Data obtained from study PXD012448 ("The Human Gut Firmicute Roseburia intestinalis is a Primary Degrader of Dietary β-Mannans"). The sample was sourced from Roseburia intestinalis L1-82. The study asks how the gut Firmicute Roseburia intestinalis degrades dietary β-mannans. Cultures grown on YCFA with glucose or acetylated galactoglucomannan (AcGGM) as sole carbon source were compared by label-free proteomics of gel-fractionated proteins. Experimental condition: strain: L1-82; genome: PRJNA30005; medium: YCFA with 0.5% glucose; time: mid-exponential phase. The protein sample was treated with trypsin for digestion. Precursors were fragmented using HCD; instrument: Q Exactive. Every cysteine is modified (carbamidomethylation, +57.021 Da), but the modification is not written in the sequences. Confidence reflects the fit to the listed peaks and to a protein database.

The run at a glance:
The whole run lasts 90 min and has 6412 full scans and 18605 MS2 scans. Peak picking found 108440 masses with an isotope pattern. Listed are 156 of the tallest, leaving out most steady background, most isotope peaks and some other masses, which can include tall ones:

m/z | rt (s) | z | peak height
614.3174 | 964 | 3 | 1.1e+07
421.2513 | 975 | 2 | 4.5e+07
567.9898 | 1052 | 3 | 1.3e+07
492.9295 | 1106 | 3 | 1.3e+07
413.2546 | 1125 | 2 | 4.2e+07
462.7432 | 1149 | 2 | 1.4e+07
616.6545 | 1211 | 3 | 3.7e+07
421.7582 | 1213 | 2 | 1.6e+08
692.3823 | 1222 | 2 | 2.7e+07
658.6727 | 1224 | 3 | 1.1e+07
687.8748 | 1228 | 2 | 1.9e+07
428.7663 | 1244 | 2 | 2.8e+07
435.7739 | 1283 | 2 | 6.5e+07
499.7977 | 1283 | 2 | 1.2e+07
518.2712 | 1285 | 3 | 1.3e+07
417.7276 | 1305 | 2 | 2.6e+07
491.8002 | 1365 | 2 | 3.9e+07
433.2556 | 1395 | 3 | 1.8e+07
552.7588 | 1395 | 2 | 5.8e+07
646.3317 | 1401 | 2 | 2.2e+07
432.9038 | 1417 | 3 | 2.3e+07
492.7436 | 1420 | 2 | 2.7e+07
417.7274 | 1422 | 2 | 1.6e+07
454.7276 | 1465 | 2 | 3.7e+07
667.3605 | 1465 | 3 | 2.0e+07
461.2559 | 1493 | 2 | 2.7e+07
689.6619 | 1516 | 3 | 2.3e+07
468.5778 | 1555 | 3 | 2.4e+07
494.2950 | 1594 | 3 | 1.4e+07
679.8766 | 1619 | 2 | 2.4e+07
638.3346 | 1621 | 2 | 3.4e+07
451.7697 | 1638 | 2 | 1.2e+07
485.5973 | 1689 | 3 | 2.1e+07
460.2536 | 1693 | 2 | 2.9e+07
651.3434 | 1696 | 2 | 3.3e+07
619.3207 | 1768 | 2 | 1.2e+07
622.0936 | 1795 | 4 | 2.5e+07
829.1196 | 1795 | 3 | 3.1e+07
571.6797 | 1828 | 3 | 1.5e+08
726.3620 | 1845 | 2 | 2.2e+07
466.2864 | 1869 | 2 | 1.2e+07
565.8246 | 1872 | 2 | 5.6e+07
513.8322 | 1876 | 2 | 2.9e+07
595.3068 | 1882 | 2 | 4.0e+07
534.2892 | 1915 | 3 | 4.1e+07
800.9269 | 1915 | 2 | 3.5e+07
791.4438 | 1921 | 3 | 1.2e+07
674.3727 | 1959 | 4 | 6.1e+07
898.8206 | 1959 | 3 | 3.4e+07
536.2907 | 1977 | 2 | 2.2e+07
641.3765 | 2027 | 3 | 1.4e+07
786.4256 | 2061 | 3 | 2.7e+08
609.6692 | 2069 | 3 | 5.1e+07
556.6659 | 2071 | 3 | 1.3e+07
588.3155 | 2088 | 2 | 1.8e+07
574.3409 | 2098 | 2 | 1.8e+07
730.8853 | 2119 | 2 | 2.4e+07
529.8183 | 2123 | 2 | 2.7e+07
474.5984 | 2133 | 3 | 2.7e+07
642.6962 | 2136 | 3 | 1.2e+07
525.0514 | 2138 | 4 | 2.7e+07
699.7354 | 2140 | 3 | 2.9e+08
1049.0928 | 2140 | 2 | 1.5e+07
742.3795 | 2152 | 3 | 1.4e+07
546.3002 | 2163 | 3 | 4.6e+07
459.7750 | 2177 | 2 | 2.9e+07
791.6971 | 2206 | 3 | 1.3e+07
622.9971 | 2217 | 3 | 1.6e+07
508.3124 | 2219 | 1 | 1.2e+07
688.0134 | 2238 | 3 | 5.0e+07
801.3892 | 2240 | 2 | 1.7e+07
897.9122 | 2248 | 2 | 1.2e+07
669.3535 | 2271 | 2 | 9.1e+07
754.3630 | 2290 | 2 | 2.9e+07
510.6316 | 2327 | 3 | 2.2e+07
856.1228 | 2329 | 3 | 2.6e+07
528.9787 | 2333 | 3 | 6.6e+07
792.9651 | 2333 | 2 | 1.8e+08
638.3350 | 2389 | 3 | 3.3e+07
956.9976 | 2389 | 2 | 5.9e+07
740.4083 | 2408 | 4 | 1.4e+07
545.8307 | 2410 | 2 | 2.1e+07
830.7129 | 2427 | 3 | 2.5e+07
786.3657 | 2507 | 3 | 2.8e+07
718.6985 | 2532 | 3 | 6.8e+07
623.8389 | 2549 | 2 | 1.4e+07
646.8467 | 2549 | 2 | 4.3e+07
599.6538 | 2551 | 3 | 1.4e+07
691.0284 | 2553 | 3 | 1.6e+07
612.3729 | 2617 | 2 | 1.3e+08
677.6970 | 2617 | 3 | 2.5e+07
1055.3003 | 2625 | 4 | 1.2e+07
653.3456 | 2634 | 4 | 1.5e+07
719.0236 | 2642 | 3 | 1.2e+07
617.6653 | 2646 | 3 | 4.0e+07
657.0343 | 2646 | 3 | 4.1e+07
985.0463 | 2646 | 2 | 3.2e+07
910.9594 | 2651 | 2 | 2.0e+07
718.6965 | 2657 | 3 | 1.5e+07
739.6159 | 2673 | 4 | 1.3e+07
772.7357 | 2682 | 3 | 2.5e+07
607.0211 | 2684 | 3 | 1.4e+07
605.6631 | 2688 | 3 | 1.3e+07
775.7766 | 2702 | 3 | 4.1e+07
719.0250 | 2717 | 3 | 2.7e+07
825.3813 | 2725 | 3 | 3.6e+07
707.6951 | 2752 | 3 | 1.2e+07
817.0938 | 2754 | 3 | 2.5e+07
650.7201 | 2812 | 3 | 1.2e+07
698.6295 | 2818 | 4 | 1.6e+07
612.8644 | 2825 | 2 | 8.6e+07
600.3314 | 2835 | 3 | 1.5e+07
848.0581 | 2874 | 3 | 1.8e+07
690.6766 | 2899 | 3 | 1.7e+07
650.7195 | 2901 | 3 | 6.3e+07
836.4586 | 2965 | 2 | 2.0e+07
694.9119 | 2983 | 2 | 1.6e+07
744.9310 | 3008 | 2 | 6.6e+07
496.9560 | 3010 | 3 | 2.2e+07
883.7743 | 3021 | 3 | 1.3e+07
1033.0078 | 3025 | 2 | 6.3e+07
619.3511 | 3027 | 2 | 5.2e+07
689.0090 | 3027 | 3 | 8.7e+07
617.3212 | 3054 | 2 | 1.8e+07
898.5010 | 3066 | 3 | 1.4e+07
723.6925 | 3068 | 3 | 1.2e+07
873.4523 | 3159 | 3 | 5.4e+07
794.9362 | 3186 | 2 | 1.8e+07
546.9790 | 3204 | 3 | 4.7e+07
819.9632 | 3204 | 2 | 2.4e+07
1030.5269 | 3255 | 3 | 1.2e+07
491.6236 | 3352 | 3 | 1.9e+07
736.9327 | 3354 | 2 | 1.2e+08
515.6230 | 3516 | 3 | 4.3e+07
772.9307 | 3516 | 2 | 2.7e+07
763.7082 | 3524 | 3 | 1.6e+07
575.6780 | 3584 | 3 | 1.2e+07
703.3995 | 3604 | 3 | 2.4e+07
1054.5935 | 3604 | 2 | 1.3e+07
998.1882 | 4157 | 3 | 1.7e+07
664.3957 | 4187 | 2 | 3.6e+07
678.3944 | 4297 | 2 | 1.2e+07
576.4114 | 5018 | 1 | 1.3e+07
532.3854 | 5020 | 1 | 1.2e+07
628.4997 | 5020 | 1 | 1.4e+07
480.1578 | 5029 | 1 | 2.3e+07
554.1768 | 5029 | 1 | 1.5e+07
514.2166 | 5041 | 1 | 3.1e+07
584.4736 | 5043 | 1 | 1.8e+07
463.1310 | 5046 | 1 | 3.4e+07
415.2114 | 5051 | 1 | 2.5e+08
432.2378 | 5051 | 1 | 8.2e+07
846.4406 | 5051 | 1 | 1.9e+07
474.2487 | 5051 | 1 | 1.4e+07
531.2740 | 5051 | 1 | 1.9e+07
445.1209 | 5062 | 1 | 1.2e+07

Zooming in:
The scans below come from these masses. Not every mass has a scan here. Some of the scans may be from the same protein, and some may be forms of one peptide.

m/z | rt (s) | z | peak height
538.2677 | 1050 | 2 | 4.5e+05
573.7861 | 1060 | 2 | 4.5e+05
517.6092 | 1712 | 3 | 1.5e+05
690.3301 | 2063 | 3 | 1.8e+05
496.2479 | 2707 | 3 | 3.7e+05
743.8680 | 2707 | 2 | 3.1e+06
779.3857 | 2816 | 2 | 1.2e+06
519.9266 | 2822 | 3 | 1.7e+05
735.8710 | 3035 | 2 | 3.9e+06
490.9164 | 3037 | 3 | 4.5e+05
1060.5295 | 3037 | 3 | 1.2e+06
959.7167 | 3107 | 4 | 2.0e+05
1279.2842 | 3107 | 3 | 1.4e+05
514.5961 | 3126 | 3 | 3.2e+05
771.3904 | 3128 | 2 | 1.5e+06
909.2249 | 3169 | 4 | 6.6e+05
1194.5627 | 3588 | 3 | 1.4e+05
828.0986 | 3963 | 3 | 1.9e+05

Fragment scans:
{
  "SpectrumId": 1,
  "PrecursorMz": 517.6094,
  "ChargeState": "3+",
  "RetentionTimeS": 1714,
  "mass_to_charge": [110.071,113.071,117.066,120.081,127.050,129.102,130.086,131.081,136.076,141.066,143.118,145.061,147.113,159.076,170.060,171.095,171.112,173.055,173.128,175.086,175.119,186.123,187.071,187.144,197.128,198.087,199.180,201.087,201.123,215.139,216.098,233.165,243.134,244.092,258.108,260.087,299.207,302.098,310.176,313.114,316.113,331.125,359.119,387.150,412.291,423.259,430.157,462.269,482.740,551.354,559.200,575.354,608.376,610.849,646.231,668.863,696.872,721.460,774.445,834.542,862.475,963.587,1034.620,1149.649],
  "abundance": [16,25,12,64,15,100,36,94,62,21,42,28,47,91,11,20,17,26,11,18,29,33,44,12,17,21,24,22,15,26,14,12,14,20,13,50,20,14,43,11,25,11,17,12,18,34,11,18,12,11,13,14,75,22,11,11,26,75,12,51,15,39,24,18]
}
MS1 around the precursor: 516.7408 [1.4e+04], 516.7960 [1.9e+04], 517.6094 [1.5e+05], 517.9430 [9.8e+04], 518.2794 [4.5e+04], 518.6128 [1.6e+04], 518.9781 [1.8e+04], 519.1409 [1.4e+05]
Matched peaks:
  117.066 int(SG-CO)
  127.050 int(SG-H2O)
  129.102 y1-H2O
  130.086 y1-NH3
  131.081 a2
  136.076 immonium Y
  141.066 b2-H2O
  143.118 int(IG-CO)
  145.061 int(SG)
  147.113 y1
  159.076 b2
  171.112 int(IG)
  173.055 int(GD)
  186.123 int(GK)
  187.071 int(DA)
  198.087 b3-H2O
  201.087 int(AE)
  215.139 int(EI-CO)
  216.098 b3
  243.134 int(EI)
  244.092 int(GDA)
  258.108 int(ADA)
  260.087 int(SGD)
  299.207 int(IGK)
  302.098 int(DAD)
  310.176 y2
  313.114 b4-H2O
  316.113 int(DAE)
  331.125 b4
  359.119 int(GDAD)
  387.150 int(ADAE)
  412.291 int(IIGK)
  423.259 y3
  462.269 int(GKLY)
  551.354 y4
  608.376 y5
  610.849 y11^2
  696.872 y13^2
  721.460 y6
  834.542 y7
  963.587 y8
  1034.620 y9
  1149.649 y10
Match: ASGDADAEIIGKLYK (confidence 99%)

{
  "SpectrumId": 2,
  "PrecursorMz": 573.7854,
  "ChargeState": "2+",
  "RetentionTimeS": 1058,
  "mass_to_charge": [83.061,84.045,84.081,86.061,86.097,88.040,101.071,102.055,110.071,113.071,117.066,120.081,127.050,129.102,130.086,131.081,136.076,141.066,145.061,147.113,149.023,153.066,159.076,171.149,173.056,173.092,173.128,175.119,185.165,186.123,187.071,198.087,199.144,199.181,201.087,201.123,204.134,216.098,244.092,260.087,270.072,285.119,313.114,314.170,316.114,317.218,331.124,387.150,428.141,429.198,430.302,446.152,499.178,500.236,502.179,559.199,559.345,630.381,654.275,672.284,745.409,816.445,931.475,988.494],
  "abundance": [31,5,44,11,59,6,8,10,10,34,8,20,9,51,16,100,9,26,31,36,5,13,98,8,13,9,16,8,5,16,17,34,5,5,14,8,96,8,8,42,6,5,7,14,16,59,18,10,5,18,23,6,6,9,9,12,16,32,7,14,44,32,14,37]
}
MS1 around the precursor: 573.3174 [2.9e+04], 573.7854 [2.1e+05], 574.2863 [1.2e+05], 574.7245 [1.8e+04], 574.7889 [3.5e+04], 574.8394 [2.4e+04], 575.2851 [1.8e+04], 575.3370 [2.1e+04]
Against scan 1, the neutral mass is about 404.25 Da lighter. The peaks in common include scan 1's b2, b3, b4 and y1. Moved by the same mass: that scan's y6 to 317.218 (y3 here), y7 to 430.302 (y4 here), y8 to 559.345 (y5 here), y9 to 630.381 (y6 here), y10 to 745.409 (y7 here).
Matched peaks:
  84.045 immonium E-H2O
  84.081 immonium K-NH3
  86.097 immonium L/I
  88.040 immonium D
  102.055 immonium E
  117.066 int(SG-CO)
  127.050 int(SG-H2O)
  129.102 y1-H2O
  130.086 y1-NH3
  131.081 a2
  141.066 b2-H2O
  145.061 int(SG)
  147.113 y1
  159.076 b2
  173.056 int(GD)
  173.092 int(AE-CO)
  186.123 y2-H2O
  187.071 int(DA)
  198.087 b3-H2O
  201.087 int(AE)
  204.134 y2
  216.098 b3
  244.092 int(GDA)
  260.087 int(SGD)
  313.114 b4-H2O
  314.170 int(AEI)
  316.114 int(DAE)
  317.218 y3
  331.124 b4
  387.150 int(ADAE)
  429.198 int(DAEI)
  430.302 y4
  499.178 b6-H2O
  559.345 y5
  630.381 y6
  745.409 y7
  816.445 y8
  931.475 y9
  988.494 y10
Match: ASGDADAEIIGK (confidence 99%)

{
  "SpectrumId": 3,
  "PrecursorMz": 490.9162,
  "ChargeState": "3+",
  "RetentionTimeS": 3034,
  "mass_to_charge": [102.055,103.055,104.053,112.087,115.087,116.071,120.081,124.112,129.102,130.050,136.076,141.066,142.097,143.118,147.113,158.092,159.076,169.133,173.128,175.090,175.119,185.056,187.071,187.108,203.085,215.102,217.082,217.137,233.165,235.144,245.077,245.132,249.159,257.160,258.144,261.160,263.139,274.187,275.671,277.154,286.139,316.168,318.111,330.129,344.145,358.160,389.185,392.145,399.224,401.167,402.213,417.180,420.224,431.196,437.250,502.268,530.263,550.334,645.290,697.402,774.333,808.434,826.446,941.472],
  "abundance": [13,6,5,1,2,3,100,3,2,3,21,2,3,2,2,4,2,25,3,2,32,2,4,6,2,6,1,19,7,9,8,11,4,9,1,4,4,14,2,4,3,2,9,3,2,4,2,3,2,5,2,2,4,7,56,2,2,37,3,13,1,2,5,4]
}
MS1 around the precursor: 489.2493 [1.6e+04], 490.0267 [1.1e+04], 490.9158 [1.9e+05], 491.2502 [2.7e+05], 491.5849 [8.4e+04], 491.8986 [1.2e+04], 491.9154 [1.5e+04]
Matched peaks:
  102.055 immonium E
  104.053 immonium M
  112.087 immonium R-NH3
  120.081 immonium F
  136.076 immonium Y
  158.092 y1-NH3
  159.076 int(AD-CO)
  175.090 int(MA-CO)
  175.119 y1
  187.071 int(AD)
  187.108 int(DV-CO)
  203.085 int(MA)
  215.102 int(DV)
  217.082 int(DE-CO)
  217.137 a2
  233.165 int(FL-CO)
  235.144 int(YV-CO)
  245.077 int(DE)
  245.132 b2
  249.159 int(LY-CO)
  257.160 y2-NH3
  261.160 int(FL)
  263.139 int(YV)
  274.187 y2
  275.671 y4^2
  277.154 int(LY)
  286.139 int(ADV)
  316.168 b3
  318.111 int(MAD)
  330.129 int(DVD)
  344.145 int(VDE)
  392.145 int(DEF)
  401.167 int(ADVD)
  417.180 int(MADV)
  420.224 y3-NH3
  431.196 b4
  437.250 y3
  502.268 a5
  530.263 b5
  550.334 y4
  645.290 b6
  697.402 y5
  774.333 b7
  808.434 y6-H2O
  826.446 y6
  941.472 y7
Match: LMADVDEFLYVR (confidence 99%)

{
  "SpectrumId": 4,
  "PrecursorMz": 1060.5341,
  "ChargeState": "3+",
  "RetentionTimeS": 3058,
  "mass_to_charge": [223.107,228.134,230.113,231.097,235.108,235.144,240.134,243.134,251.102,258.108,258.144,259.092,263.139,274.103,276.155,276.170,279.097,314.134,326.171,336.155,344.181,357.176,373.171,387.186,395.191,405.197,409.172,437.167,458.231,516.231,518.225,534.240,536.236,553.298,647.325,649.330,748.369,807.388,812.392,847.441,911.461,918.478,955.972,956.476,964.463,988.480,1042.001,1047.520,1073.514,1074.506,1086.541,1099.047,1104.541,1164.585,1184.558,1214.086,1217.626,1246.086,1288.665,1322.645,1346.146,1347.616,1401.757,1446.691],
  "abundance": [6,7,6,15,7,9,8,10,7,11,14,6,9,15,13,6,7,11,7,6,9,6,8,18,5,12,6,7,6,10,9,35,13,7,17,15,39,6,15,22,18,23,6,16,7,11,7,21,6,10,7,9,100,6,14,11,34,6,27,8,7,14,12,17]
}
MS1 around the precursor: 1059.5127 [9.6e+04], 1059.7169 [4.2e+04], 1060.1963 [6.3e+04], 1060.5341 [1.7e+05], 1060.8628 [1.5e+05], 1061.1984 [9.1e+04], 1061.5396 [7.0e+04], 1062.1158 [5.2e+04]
Matched peaks:
  230.113 int(QT)
  231.097 int(TE)
  235.108 int(AY)
  235.144 int(YV-CO)
  243.134 int(EL)
  251.102 int(DY-CO)
  258.108 int(GEA)
  258.144 y2-H2O
  259.092 int(EE)
  263.139 int(YV)
  274.103 int(SAD)
  276.155 y2
  279.097 int(DY)
  326.171 int(TEL-H2O)
  336.155 int(TAY)
  344.181 int(TEL)
  357.176 int(GEAV)
  373.171 int(VSAD)
  387.186 y3-H2O
  405.197 y3
  437.167 int(SADY)
  516.231 y4-H2O
  534.240 y4
  647.325 y5
  649.330 b6
  748.369 y6
  812.392 b7
  847.441 y7
  911.461 b8
  918.478 y8
  1047.520 y9
  1086.541 y10-H2O
  1104.541 y10
  1184.558 b11
  1217.626 y11
  1288.665 y12
  1347.616 b12
  1401.757 y13
  1446.691 b13
Match: YKGQTAYVSADYVTTELALGEAVTIEEEK isolated at M+1 (confidence 99%)

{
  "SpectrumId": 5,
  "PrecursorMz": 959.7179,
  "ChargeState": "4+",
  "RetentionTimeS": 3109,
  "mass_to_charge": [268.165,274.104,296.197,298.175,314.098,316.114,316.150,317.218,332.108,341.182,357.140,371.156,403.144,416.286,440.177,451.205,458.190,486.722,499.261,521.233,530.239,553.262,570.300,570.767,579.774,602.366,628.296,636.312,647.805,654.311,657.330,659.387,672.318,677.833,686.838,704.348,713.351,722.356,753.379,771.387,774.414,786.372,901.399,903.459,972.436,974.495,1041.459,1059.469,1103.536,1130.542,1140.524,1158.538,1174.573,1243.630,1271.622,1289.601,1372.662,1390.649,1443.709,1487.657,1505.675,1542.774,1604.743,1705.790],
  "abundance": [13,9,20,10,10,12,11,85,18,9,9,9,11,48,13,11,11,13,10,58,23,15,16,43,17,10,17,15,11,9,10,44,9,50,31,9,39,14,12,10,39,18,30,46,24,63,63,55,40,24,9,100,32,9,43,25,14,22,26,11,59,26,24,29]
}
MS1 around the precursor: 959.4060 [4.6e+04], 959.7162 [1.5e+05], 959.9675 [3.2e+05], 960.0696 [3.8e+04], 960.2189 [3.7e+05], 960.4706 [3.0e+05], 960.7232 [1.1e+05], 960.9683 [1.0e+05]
Matched peaks:
  274.104 int(DAS)
  314.098 int(SED-H2O)
  316.114 int(EDA)
  316.150 int(VSE)
  317.218 y3
  332.108 int(SED)
  403.144 int(ASED)
  416.286 y4
  451.205 b8^2
  486.722 b9^2
  499.261 b4
  521.233 b10-H2O^2
  530.239 b10^2
  570.300 b5
  570.767 b11-H2O^2
  579.774 b11^2
  602.366 y5
  636.312 b12^2
  657.330 b6
  659.387 y6
  677.833 b13-H2O^2
  686.838 b13^2
  713.351 b14-H2O^2
  722.356 b14^2
  774.414 y7
  786.372 b7
  901.399 b8
  903.459 y8
  972.436 b9
  974.495 y9
  1041.459 b10-H2O
  1059.469 b10
  1103.536 y10
  1130.542 a11
  1140.524 b11-H2O
  1158.538 b11
  1174.573 y11
  1243.630 a12
  1271.622 b12
  1289.601 y12
  1372.662 b13
  1390.649 y13
  1443.709 b14
  1487.657 y14-H2O
  1505.675 y14
  1542.774 b15
  1604.743 y15
  1705.790 y16
Match: VRNEASEDASVITAVSEGTTLTVDTDAEAEDGWVAVK (confidence 99%)

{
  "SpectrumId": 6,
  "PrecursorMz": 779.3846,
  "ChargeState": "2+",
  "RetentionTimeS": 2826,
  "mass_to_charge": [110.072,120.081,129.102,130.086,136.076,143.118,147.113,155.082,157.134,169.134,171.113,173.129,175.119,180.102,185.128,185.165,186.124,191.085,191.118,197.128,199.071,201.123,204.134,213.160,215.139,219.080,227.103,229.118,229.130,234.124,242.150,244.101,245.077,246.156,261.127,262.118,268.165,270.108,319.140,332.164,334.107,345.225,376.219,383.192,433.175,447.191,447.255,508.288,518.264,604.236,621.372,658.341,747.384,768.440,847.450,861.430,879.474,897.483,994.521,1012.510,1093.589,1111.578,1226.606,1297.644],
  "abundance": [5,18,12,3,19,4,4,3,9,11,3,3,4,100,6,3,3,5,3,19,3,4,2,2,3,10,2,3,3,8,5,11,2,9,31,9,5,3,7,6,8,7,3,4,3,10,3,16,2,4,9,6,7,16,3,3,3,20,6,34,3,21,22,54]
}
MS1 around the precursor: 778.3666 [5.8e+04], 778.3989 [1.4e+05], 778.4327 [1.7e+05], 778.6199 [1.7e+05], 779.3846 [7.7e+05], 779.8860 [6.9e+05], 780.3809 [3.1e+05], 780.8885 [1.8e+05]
Matched peaks:
  120.081 immonium F
  136.076 immonium Y
  191.085 int(M(ox)A-CO)
  197.128 b2-CH4SO
  219.080 int(M(ox)A)
  229.130 y2-NH3
  245.077 int(DE)
  246.156 y2
  261.127 b2
  268.165 b3-CH4SO
  332.164 b3
  334.107 int(M(ox)AD)
  345.225 y3
  383.192 b4-CH4SO
  433.175 int(M(ox)ADV)
  447.191 b4
  508.288 y4
  621.372 y5
  747.384 prec-CH4SO^2
  768.440 y6
  879.474 y7-H2O
  897.483 y7
  1012.510 y8
  1111.578 y9
  1226.606 y10
  1297.644 y11
Match: LM(ox)ADVDEFLYVRA (confidence 99%)

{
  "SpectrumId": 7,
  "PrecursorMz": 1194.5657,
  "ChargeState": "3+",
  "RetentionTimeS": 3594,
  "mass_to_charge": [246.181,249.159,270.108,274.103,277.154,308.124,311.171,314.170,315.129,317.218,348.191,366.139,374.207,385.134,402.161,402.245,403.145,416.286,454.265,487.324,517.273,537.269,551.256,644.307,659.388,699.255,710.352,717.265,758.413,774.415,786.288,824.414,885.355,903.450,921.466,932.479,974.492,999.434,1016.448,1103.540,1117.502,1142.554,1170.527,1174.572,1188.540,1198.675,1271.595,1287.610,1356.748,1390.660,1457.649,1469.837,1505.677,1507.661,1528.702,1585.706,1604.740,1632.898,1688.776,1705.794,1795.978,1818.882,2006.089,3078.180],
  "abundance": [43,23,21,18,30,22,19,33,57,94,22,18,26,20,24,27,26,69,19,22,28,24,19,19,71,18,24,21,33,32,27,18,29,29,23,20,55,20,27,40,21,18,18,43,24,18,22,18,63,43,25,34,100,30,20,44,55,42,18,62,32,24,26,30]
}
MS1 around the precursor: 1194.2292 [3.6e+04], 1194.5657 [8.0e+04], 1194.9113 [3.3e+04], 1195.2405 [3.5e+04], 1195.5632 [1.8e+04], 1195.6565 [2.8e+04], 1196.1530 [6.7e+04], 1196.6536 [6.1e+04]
Matched peaks:
  246.181 y2
  274.103 int(DAS)
  315.129 b3
  317.218 y3
  385.134 b4-NH3
  402.161 b4
  403.145 int(ASED)
  416.286 y4
  659.388 y6
  699.255 b7-H2O
  717.265 b7
  774.415 y7
  786.288 b8-H2O
  885.355 b9-H2O
  903.450 y8
  974.492 y9
  999.434 b10-NH3
  1016.448 b10
  1103.540 y10
  1117.502 b11
  1170.527 b12-H2O
  1174.572 y11
  1188.540 b12
  1271.595 y12-H2O
  1287.610 b13
  1390.660 y13
  1505.677 y14
  1604.740 y15
  1688.776 y16-NH3
  1705.794 y16
  1818.882 y17
Match: NEASEDASVITAVSEGTTLTVDTDAEAEDGWVAVK isolated at M+1 (confidence 99%)

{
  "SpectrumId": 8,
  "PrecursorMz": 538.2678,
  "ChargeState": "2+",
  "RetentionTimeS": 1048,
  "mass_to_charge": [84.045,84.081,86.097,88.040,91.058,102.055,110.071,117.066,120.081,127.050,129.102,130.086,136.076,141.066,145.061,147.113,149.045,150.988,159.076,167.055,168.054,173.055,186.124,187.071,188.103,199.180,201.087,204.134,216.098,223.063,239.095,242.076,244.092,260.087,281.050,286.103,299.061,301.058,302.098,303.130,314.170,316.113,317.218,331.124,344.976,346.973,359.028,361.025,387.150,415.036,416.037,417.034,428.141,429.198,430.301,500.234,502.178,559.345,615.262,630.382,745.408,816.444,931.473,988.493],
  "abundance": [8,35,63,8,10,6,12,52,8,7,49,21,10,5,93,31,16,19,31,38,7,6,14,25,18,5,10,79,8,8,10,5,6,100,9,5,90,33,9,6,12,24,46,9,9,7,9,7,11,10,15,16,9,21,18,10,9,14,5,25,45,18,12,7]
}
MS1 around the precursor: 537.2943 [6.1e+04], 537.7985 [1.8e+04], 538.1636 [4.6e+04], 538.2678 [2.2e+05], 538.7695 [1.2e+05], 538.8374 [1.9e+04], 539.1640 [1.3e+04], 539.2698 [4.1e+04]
Against scan 2, this peptide measures about 71.04 Da lighter. Recurring here: scan 2's y3, y4, y5, y6, y7, y8, y9 and y10. Moved by the same mass: scan 2's b3 to 145.061 (b2 here), b4 to 260.087 (b3 here).
Matched peaks:
  84.045 immonium E-H2O
  84.081 immonium K-NH3
  86.097 immonium L/I
  88.040 immonium D
  102.055 immonium E
  117.066 a2
  127.050 b2-H2O
  129.102 y1-H2O
  130.086 y1-NH3
  145.061 b2
  147.113 y1
  159.076 int(DA-CO)
  173.055 int(GD)
  186.124 y2-H2O
  187.071 int(DA)
  201.087 int(AE)
  204.134 y2
  242.076 b3-H2O
  244.092 int(GDA)
  260.087 b3
  302.098 int(DAD)
  303.130 a4
  314.170 int(AEI)
  316.113 int(DAE)
  317.218 y3
  331.124 b4
  387.150 int(ADAE)
  428.141 b5-H2O
  429.198 int(DAEI)
  430.301 y4
  559.345 y5
  630.382 y6
  745.408 y7
  816.444 y8
  931.473 y9
  988.493 y10
Match: SGDADAEIIGK (confidence 99%)

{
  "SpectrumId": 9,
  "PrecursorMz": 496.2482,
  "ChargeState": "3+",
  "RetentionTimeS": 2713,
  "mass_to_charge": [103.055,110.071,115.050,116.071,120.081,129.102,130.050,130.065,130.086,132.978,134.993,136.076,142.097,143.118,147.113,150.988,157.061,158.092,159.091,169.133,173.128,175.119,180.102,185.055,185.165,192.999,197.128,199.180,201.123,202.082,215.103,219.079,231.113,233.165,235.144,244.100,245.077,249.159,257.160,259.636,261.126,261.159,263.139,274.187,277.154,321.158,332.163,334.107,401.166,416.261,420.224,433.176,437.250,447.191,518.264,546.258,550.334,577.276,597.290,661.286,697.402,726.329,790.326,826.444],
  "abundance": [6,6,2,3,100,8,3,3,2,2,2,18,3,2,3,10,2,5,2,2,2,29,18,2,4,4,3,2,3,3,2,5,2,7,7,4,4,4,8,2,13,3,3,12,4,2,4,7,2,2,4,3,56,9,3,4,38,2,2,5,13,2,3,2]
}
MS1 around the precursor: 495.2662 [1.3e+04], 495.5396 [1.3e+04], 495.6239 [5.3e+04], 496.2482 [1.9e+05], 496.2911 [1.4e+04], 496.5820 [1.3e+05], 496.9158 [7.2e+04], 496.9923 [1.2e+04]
Relative to scan 3, the neutral mass is about 16.00 Da heavier. Recurring here: that scan's y1, y2, y3, y4, y5 and y6. Moved by the same mass: scan 3's b2 to 261.126, b3 to 332.163, b4 to 447.191, b5 to 546.258, b6 to 661.286.
Matched peaks:
  120.081 immonium F
  136.076 immonium Y
  158.092 y1-NH3
  175.119 y1
  197.128 b2-CH4SO
  215.103 int(DV)
  219.079 int(M(ox)A)
  233.165 int(FL-CO)
  235.144 int(YV-CO)
  245.077 int(DE)
  249.159 int(LY-CO)
  257.160 y2-NH3
  261.126 b2
  261.159 int(FL)
  263.139 int(YV)
  274.187 y2
  277.154 int(LY)
  332.163 b3
  334.107 int(M(ox)AD)
  401.166 int(ADVD)
  420.224 y3-NH3
  433.176 int(M(ox)ADV)
  437.250 y3
  447.191 b4
  518.264 a5
  546.258 b5
  550.334 y4
  597.290 b6-CH4SO
  661.286 b6
  697.402 y5
  726.329 b7-CH4SO
  790.326 b7
  826.444 y6
Match: LM(ox)ADVDEFLYVR (confidence 99%)

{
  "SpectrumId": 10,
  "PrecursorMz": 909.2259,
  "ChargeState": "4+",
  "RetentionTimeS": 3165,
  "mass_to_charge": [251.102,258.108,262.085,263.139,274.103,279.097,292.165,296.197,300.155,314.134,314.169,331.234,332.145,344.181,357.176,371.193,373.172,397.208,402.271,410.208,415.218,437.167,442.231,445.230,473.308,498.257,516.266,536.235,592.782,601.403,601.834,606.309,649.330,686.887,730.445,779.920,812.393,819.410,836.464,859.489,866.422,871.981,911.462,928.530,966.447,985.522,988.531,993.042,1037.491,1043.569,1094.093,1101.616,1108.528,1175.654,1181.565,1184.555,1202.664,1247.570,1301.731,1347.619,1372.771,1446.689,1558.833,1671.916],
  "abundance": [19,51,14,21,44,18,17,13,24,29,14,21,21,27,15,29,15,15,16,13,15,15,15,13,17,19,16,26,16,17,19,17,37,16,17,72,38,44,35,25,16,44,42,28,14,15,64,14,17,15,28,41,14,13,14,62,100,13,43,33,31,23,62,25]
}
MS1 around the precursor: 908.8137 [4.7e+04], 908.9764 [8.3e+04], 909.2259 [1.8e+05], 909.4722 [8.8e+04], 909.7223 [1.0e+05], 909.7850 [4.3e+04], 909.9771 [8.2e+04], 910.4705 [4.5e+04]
Matched peaks:
  251.102 int(DY-CO)
  258.108 int(GEA)
  263.139 int(YV)
  274.103 int(SAD)
  279.097 int(DY)
  292.165 b2
  300.155 int(LGE)
  314.134 int(TTE-H2O)
  314.169 int(ELA)
  331.234 y3
  332.145 int(TTE)
  344.181 int(TEL)
  357.176 int(GEAV)
  371.193 int(ALGE)
  373.172 int(VSAD)
  402.271 y4
  415.218 int(TELA)
  437.167 int(SADY)
  445.230 int(TTEL)
  473.308 y5
  592.782 b11^2
  601.403 y6
  601.834 y11^2
  649.330 b6
  686.887 y13^2
  730.445 y7
  779.920 y15^2
  812.393 b7
  836.464 y16^2
  859.489 y8
  871.981 y17^2
  911.462 b8
  928.530 y18^2
  988.531 y9
  993.042 y19^2
  1043.569 y20^2
  1094.093 y21^2
  1101.616 y10
  1184.555 b11
  1202.664 y11
  1301.731 y12
  1347.619 b12
  1372.771 y13
  1446.689 b13
  1558.833 y15
  1671.916 y16
Match: YKGQTAYVSADYVTTELALGEAVTIEEEKAALAK isolated at M+1 (confidence 99%)

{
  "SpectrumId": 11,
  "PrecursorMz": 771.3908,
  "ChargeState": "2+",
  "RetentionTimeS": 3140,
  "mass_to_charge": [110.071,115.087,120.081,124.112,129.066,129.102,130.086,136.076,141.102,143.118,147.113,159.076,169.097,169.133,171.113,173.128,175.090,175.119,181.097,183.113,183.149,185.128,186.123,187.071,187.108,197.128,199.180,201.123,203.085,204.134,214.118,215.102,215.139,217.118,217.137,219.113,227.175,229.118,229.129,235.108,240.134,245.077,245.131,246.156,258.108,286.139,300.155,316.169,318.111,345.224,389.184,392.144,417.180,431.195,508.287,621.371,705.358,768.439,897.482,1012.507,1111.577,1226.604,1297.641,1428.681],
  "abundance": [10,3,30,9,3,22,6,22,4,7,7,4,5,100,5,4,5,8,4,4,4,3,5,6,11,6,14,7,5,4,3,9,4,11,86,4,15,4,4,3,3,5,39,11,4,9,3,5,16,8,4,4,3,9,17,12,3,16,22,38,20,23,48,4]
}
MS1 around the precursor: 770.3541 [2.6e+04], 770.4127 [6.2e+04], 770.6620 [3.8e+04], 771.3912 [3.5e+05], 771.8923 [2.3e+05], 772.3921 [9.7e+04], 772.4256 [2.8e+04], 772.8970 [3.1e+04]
Relative to scan 6, this peptide measures about 15.99 Da lighter. The peaks in common include that scan's y4, y5, y6, y7, y8, y9, y10 and y11. Shifted by that mass: that scan's b2 to 245.131, b3 to 316.169, b4 to 431.195.
Matched peaks:
  120.081 immonium F
  136.076 immonium Y
  159.076 int(AD-CO)
  175.090 int(MA-CO)
  187.071 int(AD)
  187.108 int(DV-CO)
  203.085 int(MA)
  215.102 int(DV)
  217.137 a2
  229.129 y2-NH3
  245.077 int(DE)
  245.131 b2
  246.156 y2
  286.139 int(ADV)
  316.169 b3
  318.111 int(MAD)
  345.224 y3
  392.144 int(DEF)
  417.180 int(MADV)
  431.195 b4
  508.287 y4
  621.371 y5
  768.439 y6
  897.482 y7
  1012.507 y8
  1111.577 y9
  1226.604 y10
  1297.641 y11
  1428.681 y12
Match: LMADVDEFLYVRA (confidence 99%)

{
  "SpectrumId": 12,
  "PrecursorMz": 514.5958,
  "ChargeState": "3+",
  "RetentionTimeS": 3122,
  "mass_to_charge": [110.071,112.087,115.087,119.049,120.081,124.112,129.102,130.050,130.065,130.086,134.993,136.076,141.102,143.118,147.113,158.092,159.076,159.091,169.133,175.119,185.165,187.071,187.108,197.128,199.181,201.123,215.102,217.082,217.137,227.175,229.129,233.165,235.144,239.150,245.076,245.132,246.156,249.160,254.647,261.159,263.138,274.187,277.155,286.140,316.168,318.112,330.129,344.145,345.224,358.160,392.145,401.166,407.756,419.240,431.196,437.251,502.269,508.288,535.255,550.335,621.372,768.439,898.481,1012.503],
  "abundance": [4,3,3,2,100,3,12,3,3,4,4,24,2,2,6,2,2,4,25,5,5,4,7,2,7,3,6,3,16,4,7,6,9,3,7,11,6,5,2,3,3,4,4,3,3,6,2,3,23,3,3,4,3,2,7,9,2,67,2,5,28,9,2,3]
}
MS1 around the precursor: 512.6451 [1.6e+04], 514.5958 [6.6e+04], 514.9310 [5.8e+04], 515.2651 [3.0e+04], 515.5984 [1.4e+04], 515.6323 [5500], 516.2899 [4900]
The same neutral mass as scan 11, in a different charge state and at about the same time. Shared peaks include that scan's b3, b4, y2, y3, y4, y5, y6 and y8.
Matched peaks:
  112.087 immonium R-NH3
  120.081 immonium F
  136.076 immonium Y
  159.076 int(AD-CO)
  187.071 int(AD)
  187.108 int(DV-CO)
  215.102 int(DV)
  217.082 int(DE-CO)
  217.137 a2
  229.129 y2-NH3
  233.165 int(FL-CO)
  235.144 int(YV-CO)
  245.076 int(DE)
  245.132 b2
  246.156 y2
  249.160 int(LY-CO)
  254.647 y4^2
  261.159 int(FL)
  263.138 int(YV)
  277.155 int(LY)
  286.140 int(ADV)
  316.168 b3
  318.112 int(MAD)
  330.129 int(DVD)
  344.145 int(VDE)
  345.224 y3
  392.145 int(DEF)
  401.166 int(ADVD)
  419.240 int(YVR)
  431.196 b4
  508.288 y4
  621.372 y5
  768.439 y6
  1012.503 y8
Match: LMADVDEFLYVRA (confidence 99%)

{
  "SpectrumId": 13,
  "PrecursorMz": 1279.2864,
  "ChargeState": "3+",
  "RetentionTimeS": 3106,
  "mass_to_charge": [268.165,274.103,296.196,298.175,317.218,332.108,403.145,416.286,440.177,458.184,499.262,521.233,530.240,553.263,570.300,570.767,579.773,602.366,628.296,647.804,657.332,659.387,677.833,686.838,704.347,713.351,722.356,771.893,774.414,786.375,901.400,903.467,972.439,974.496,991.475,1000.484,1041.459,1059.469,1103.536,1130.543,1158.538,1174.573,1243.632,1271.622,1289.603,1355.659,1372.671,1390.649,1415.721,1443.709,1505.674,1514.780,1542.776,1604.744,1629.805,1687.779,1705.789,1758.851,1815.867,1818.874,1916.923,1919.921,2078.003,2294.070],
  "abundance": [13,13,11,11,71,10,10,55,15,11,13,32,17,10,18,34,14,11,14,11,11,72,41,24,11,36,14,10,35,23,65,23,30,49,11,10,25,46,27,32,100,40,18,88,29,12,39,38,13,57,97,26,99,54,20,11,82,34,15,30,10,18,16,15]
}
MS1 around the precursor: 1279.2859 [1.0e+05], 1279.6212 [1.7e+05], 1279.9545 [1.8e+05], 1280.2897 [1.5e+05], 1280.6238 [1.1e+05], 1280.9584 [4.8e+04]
The same neutral mass as scan 5, in a different charge state and at about the same time. The peaks in common include scan 5's y9, y10, y11, y12, y13, y14, y15 and y16.
Matched peaks:
  274.103 int(DAS)
  317.218 y3
  332.108 int(SED)
  403.145 int(ASED)
  416.286 y4
  499.262 b4
  521.233 b10-H2O^2
  530.240 b10^2
  570.300 b5
  570.767 b11-H2O^2
  579.773 b11^2
  602.366 y5
  657.332 b6
  659.387 y6
  677.833 b13-H2O^2
  686.838 b13^2
  713.351 b14-H2O^2
  722.356 b14^2
  771.893 b15^2
  774.414 y7
  786.375 b7
  901.400 b8
  972.439 b9
  974.496 y9
  1000.484 b20-H2O^2
  1041.459 b10-H2O
  1059.469 b10
  1103.536 y10
  1130.543 a11
  1158.538 b11
  1174.573 y11
  1243.632 a12
  1271.622 b12
  1289.603 y12
  1372.671 b13
  1390.649 y13
  1415.721 a14
  1443.709 b14
  1505.674 y14
  1514.780 a15
  1542.776 b15
  1604.744 y15
  1629.805 b16
  1687.779 y16-H2O
  1705.789 y16
  1758.851 b17
  1815.867 b18
  1818.874 y17
  1916.923 b19
  1919.921 y18
  2078.003 y20
  2294.070 y22
Match: VRNEASEDASVITAVSEGTTLTVDTDAEAEDGWVAVK (confidence 99%)

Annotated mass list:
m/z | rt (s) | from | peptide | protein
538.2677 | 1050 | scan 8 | SGDADAEIIGK | SH3 domain protein (C7G5R8)
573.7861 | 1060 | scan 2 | ASGDADAEIIGK | SH3 domain protein (C7G5R8)
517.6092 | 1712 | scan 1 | ASGDADAEIIGKLYK | SH3 domain protein (C7G5R8)
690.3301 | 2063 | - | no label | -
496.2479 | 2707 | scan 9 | LM(ox)ADVDEFLYVR | SH3 domain protein (C7G5R8)
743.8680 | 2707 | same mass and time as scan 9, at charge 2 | LM(ox)ADVDEFLYVR | SH3 domain protein (C7G5R8)
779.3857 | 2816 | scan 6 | LM(ox)ADVDEFLYVRA | SH3 domain protein (C7G5R8)
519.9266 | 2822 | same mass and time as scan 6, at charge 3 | LM(ox)ADVDEFLYVRA | SH3 domain protein (C7G5R8)
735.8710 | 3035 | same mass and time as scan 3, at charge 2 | LMADVDEFLYVR | SH3 domain protein (C7G5R8)
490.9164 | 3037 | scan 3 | LMADVDEFLYVR | SH3 domain protein (C7G5R8)
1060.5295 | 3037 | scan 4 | YKGQTAYVSADYVTTELALGEAVTIEEEK isolated at M+1 | SH3 domain protein (C7G5R8)
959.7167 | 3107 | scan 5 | VRNEASEDASVITAVSEGTTLTVDTDAEAEDGWVAVK | SH3 domain protein (C7G5R8)
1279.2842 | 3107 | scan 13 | VRNEASEDASVITAVSEGTTLTVDTDAEAEDGWVAVK | SH3 domain protein (C7G5R8)
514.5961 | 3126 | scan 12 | LMADVDEFLYVRA | SH3 domain protein (C7G5R8)
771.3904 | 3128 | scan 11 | LMADVDEFLYVRA | SH3 domain protein (C7G5R8)
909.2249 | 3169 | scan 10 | YKGQTAYVSADYVTTELALGEAVTIEEEKAALAK isolated at M+1 | SH3 domain protein (C7G5R8)
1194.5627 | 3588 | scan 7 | NEASEDASVITAVSEGTTLTVDTDAEAEDGWVAVK isolated at M+1 | SH3 domain protein (C7G5R8)
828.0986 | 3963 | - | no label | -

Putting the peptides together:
- Scans 1, 2, 3, 4, 5, 6, 7, 8, 9, 10, 11, 12 and 13: 9 peptides of SH3 domain protein (sleB_3, C7G5R8). These scans cover residues 181-207 and 264-334 of its 472 residues.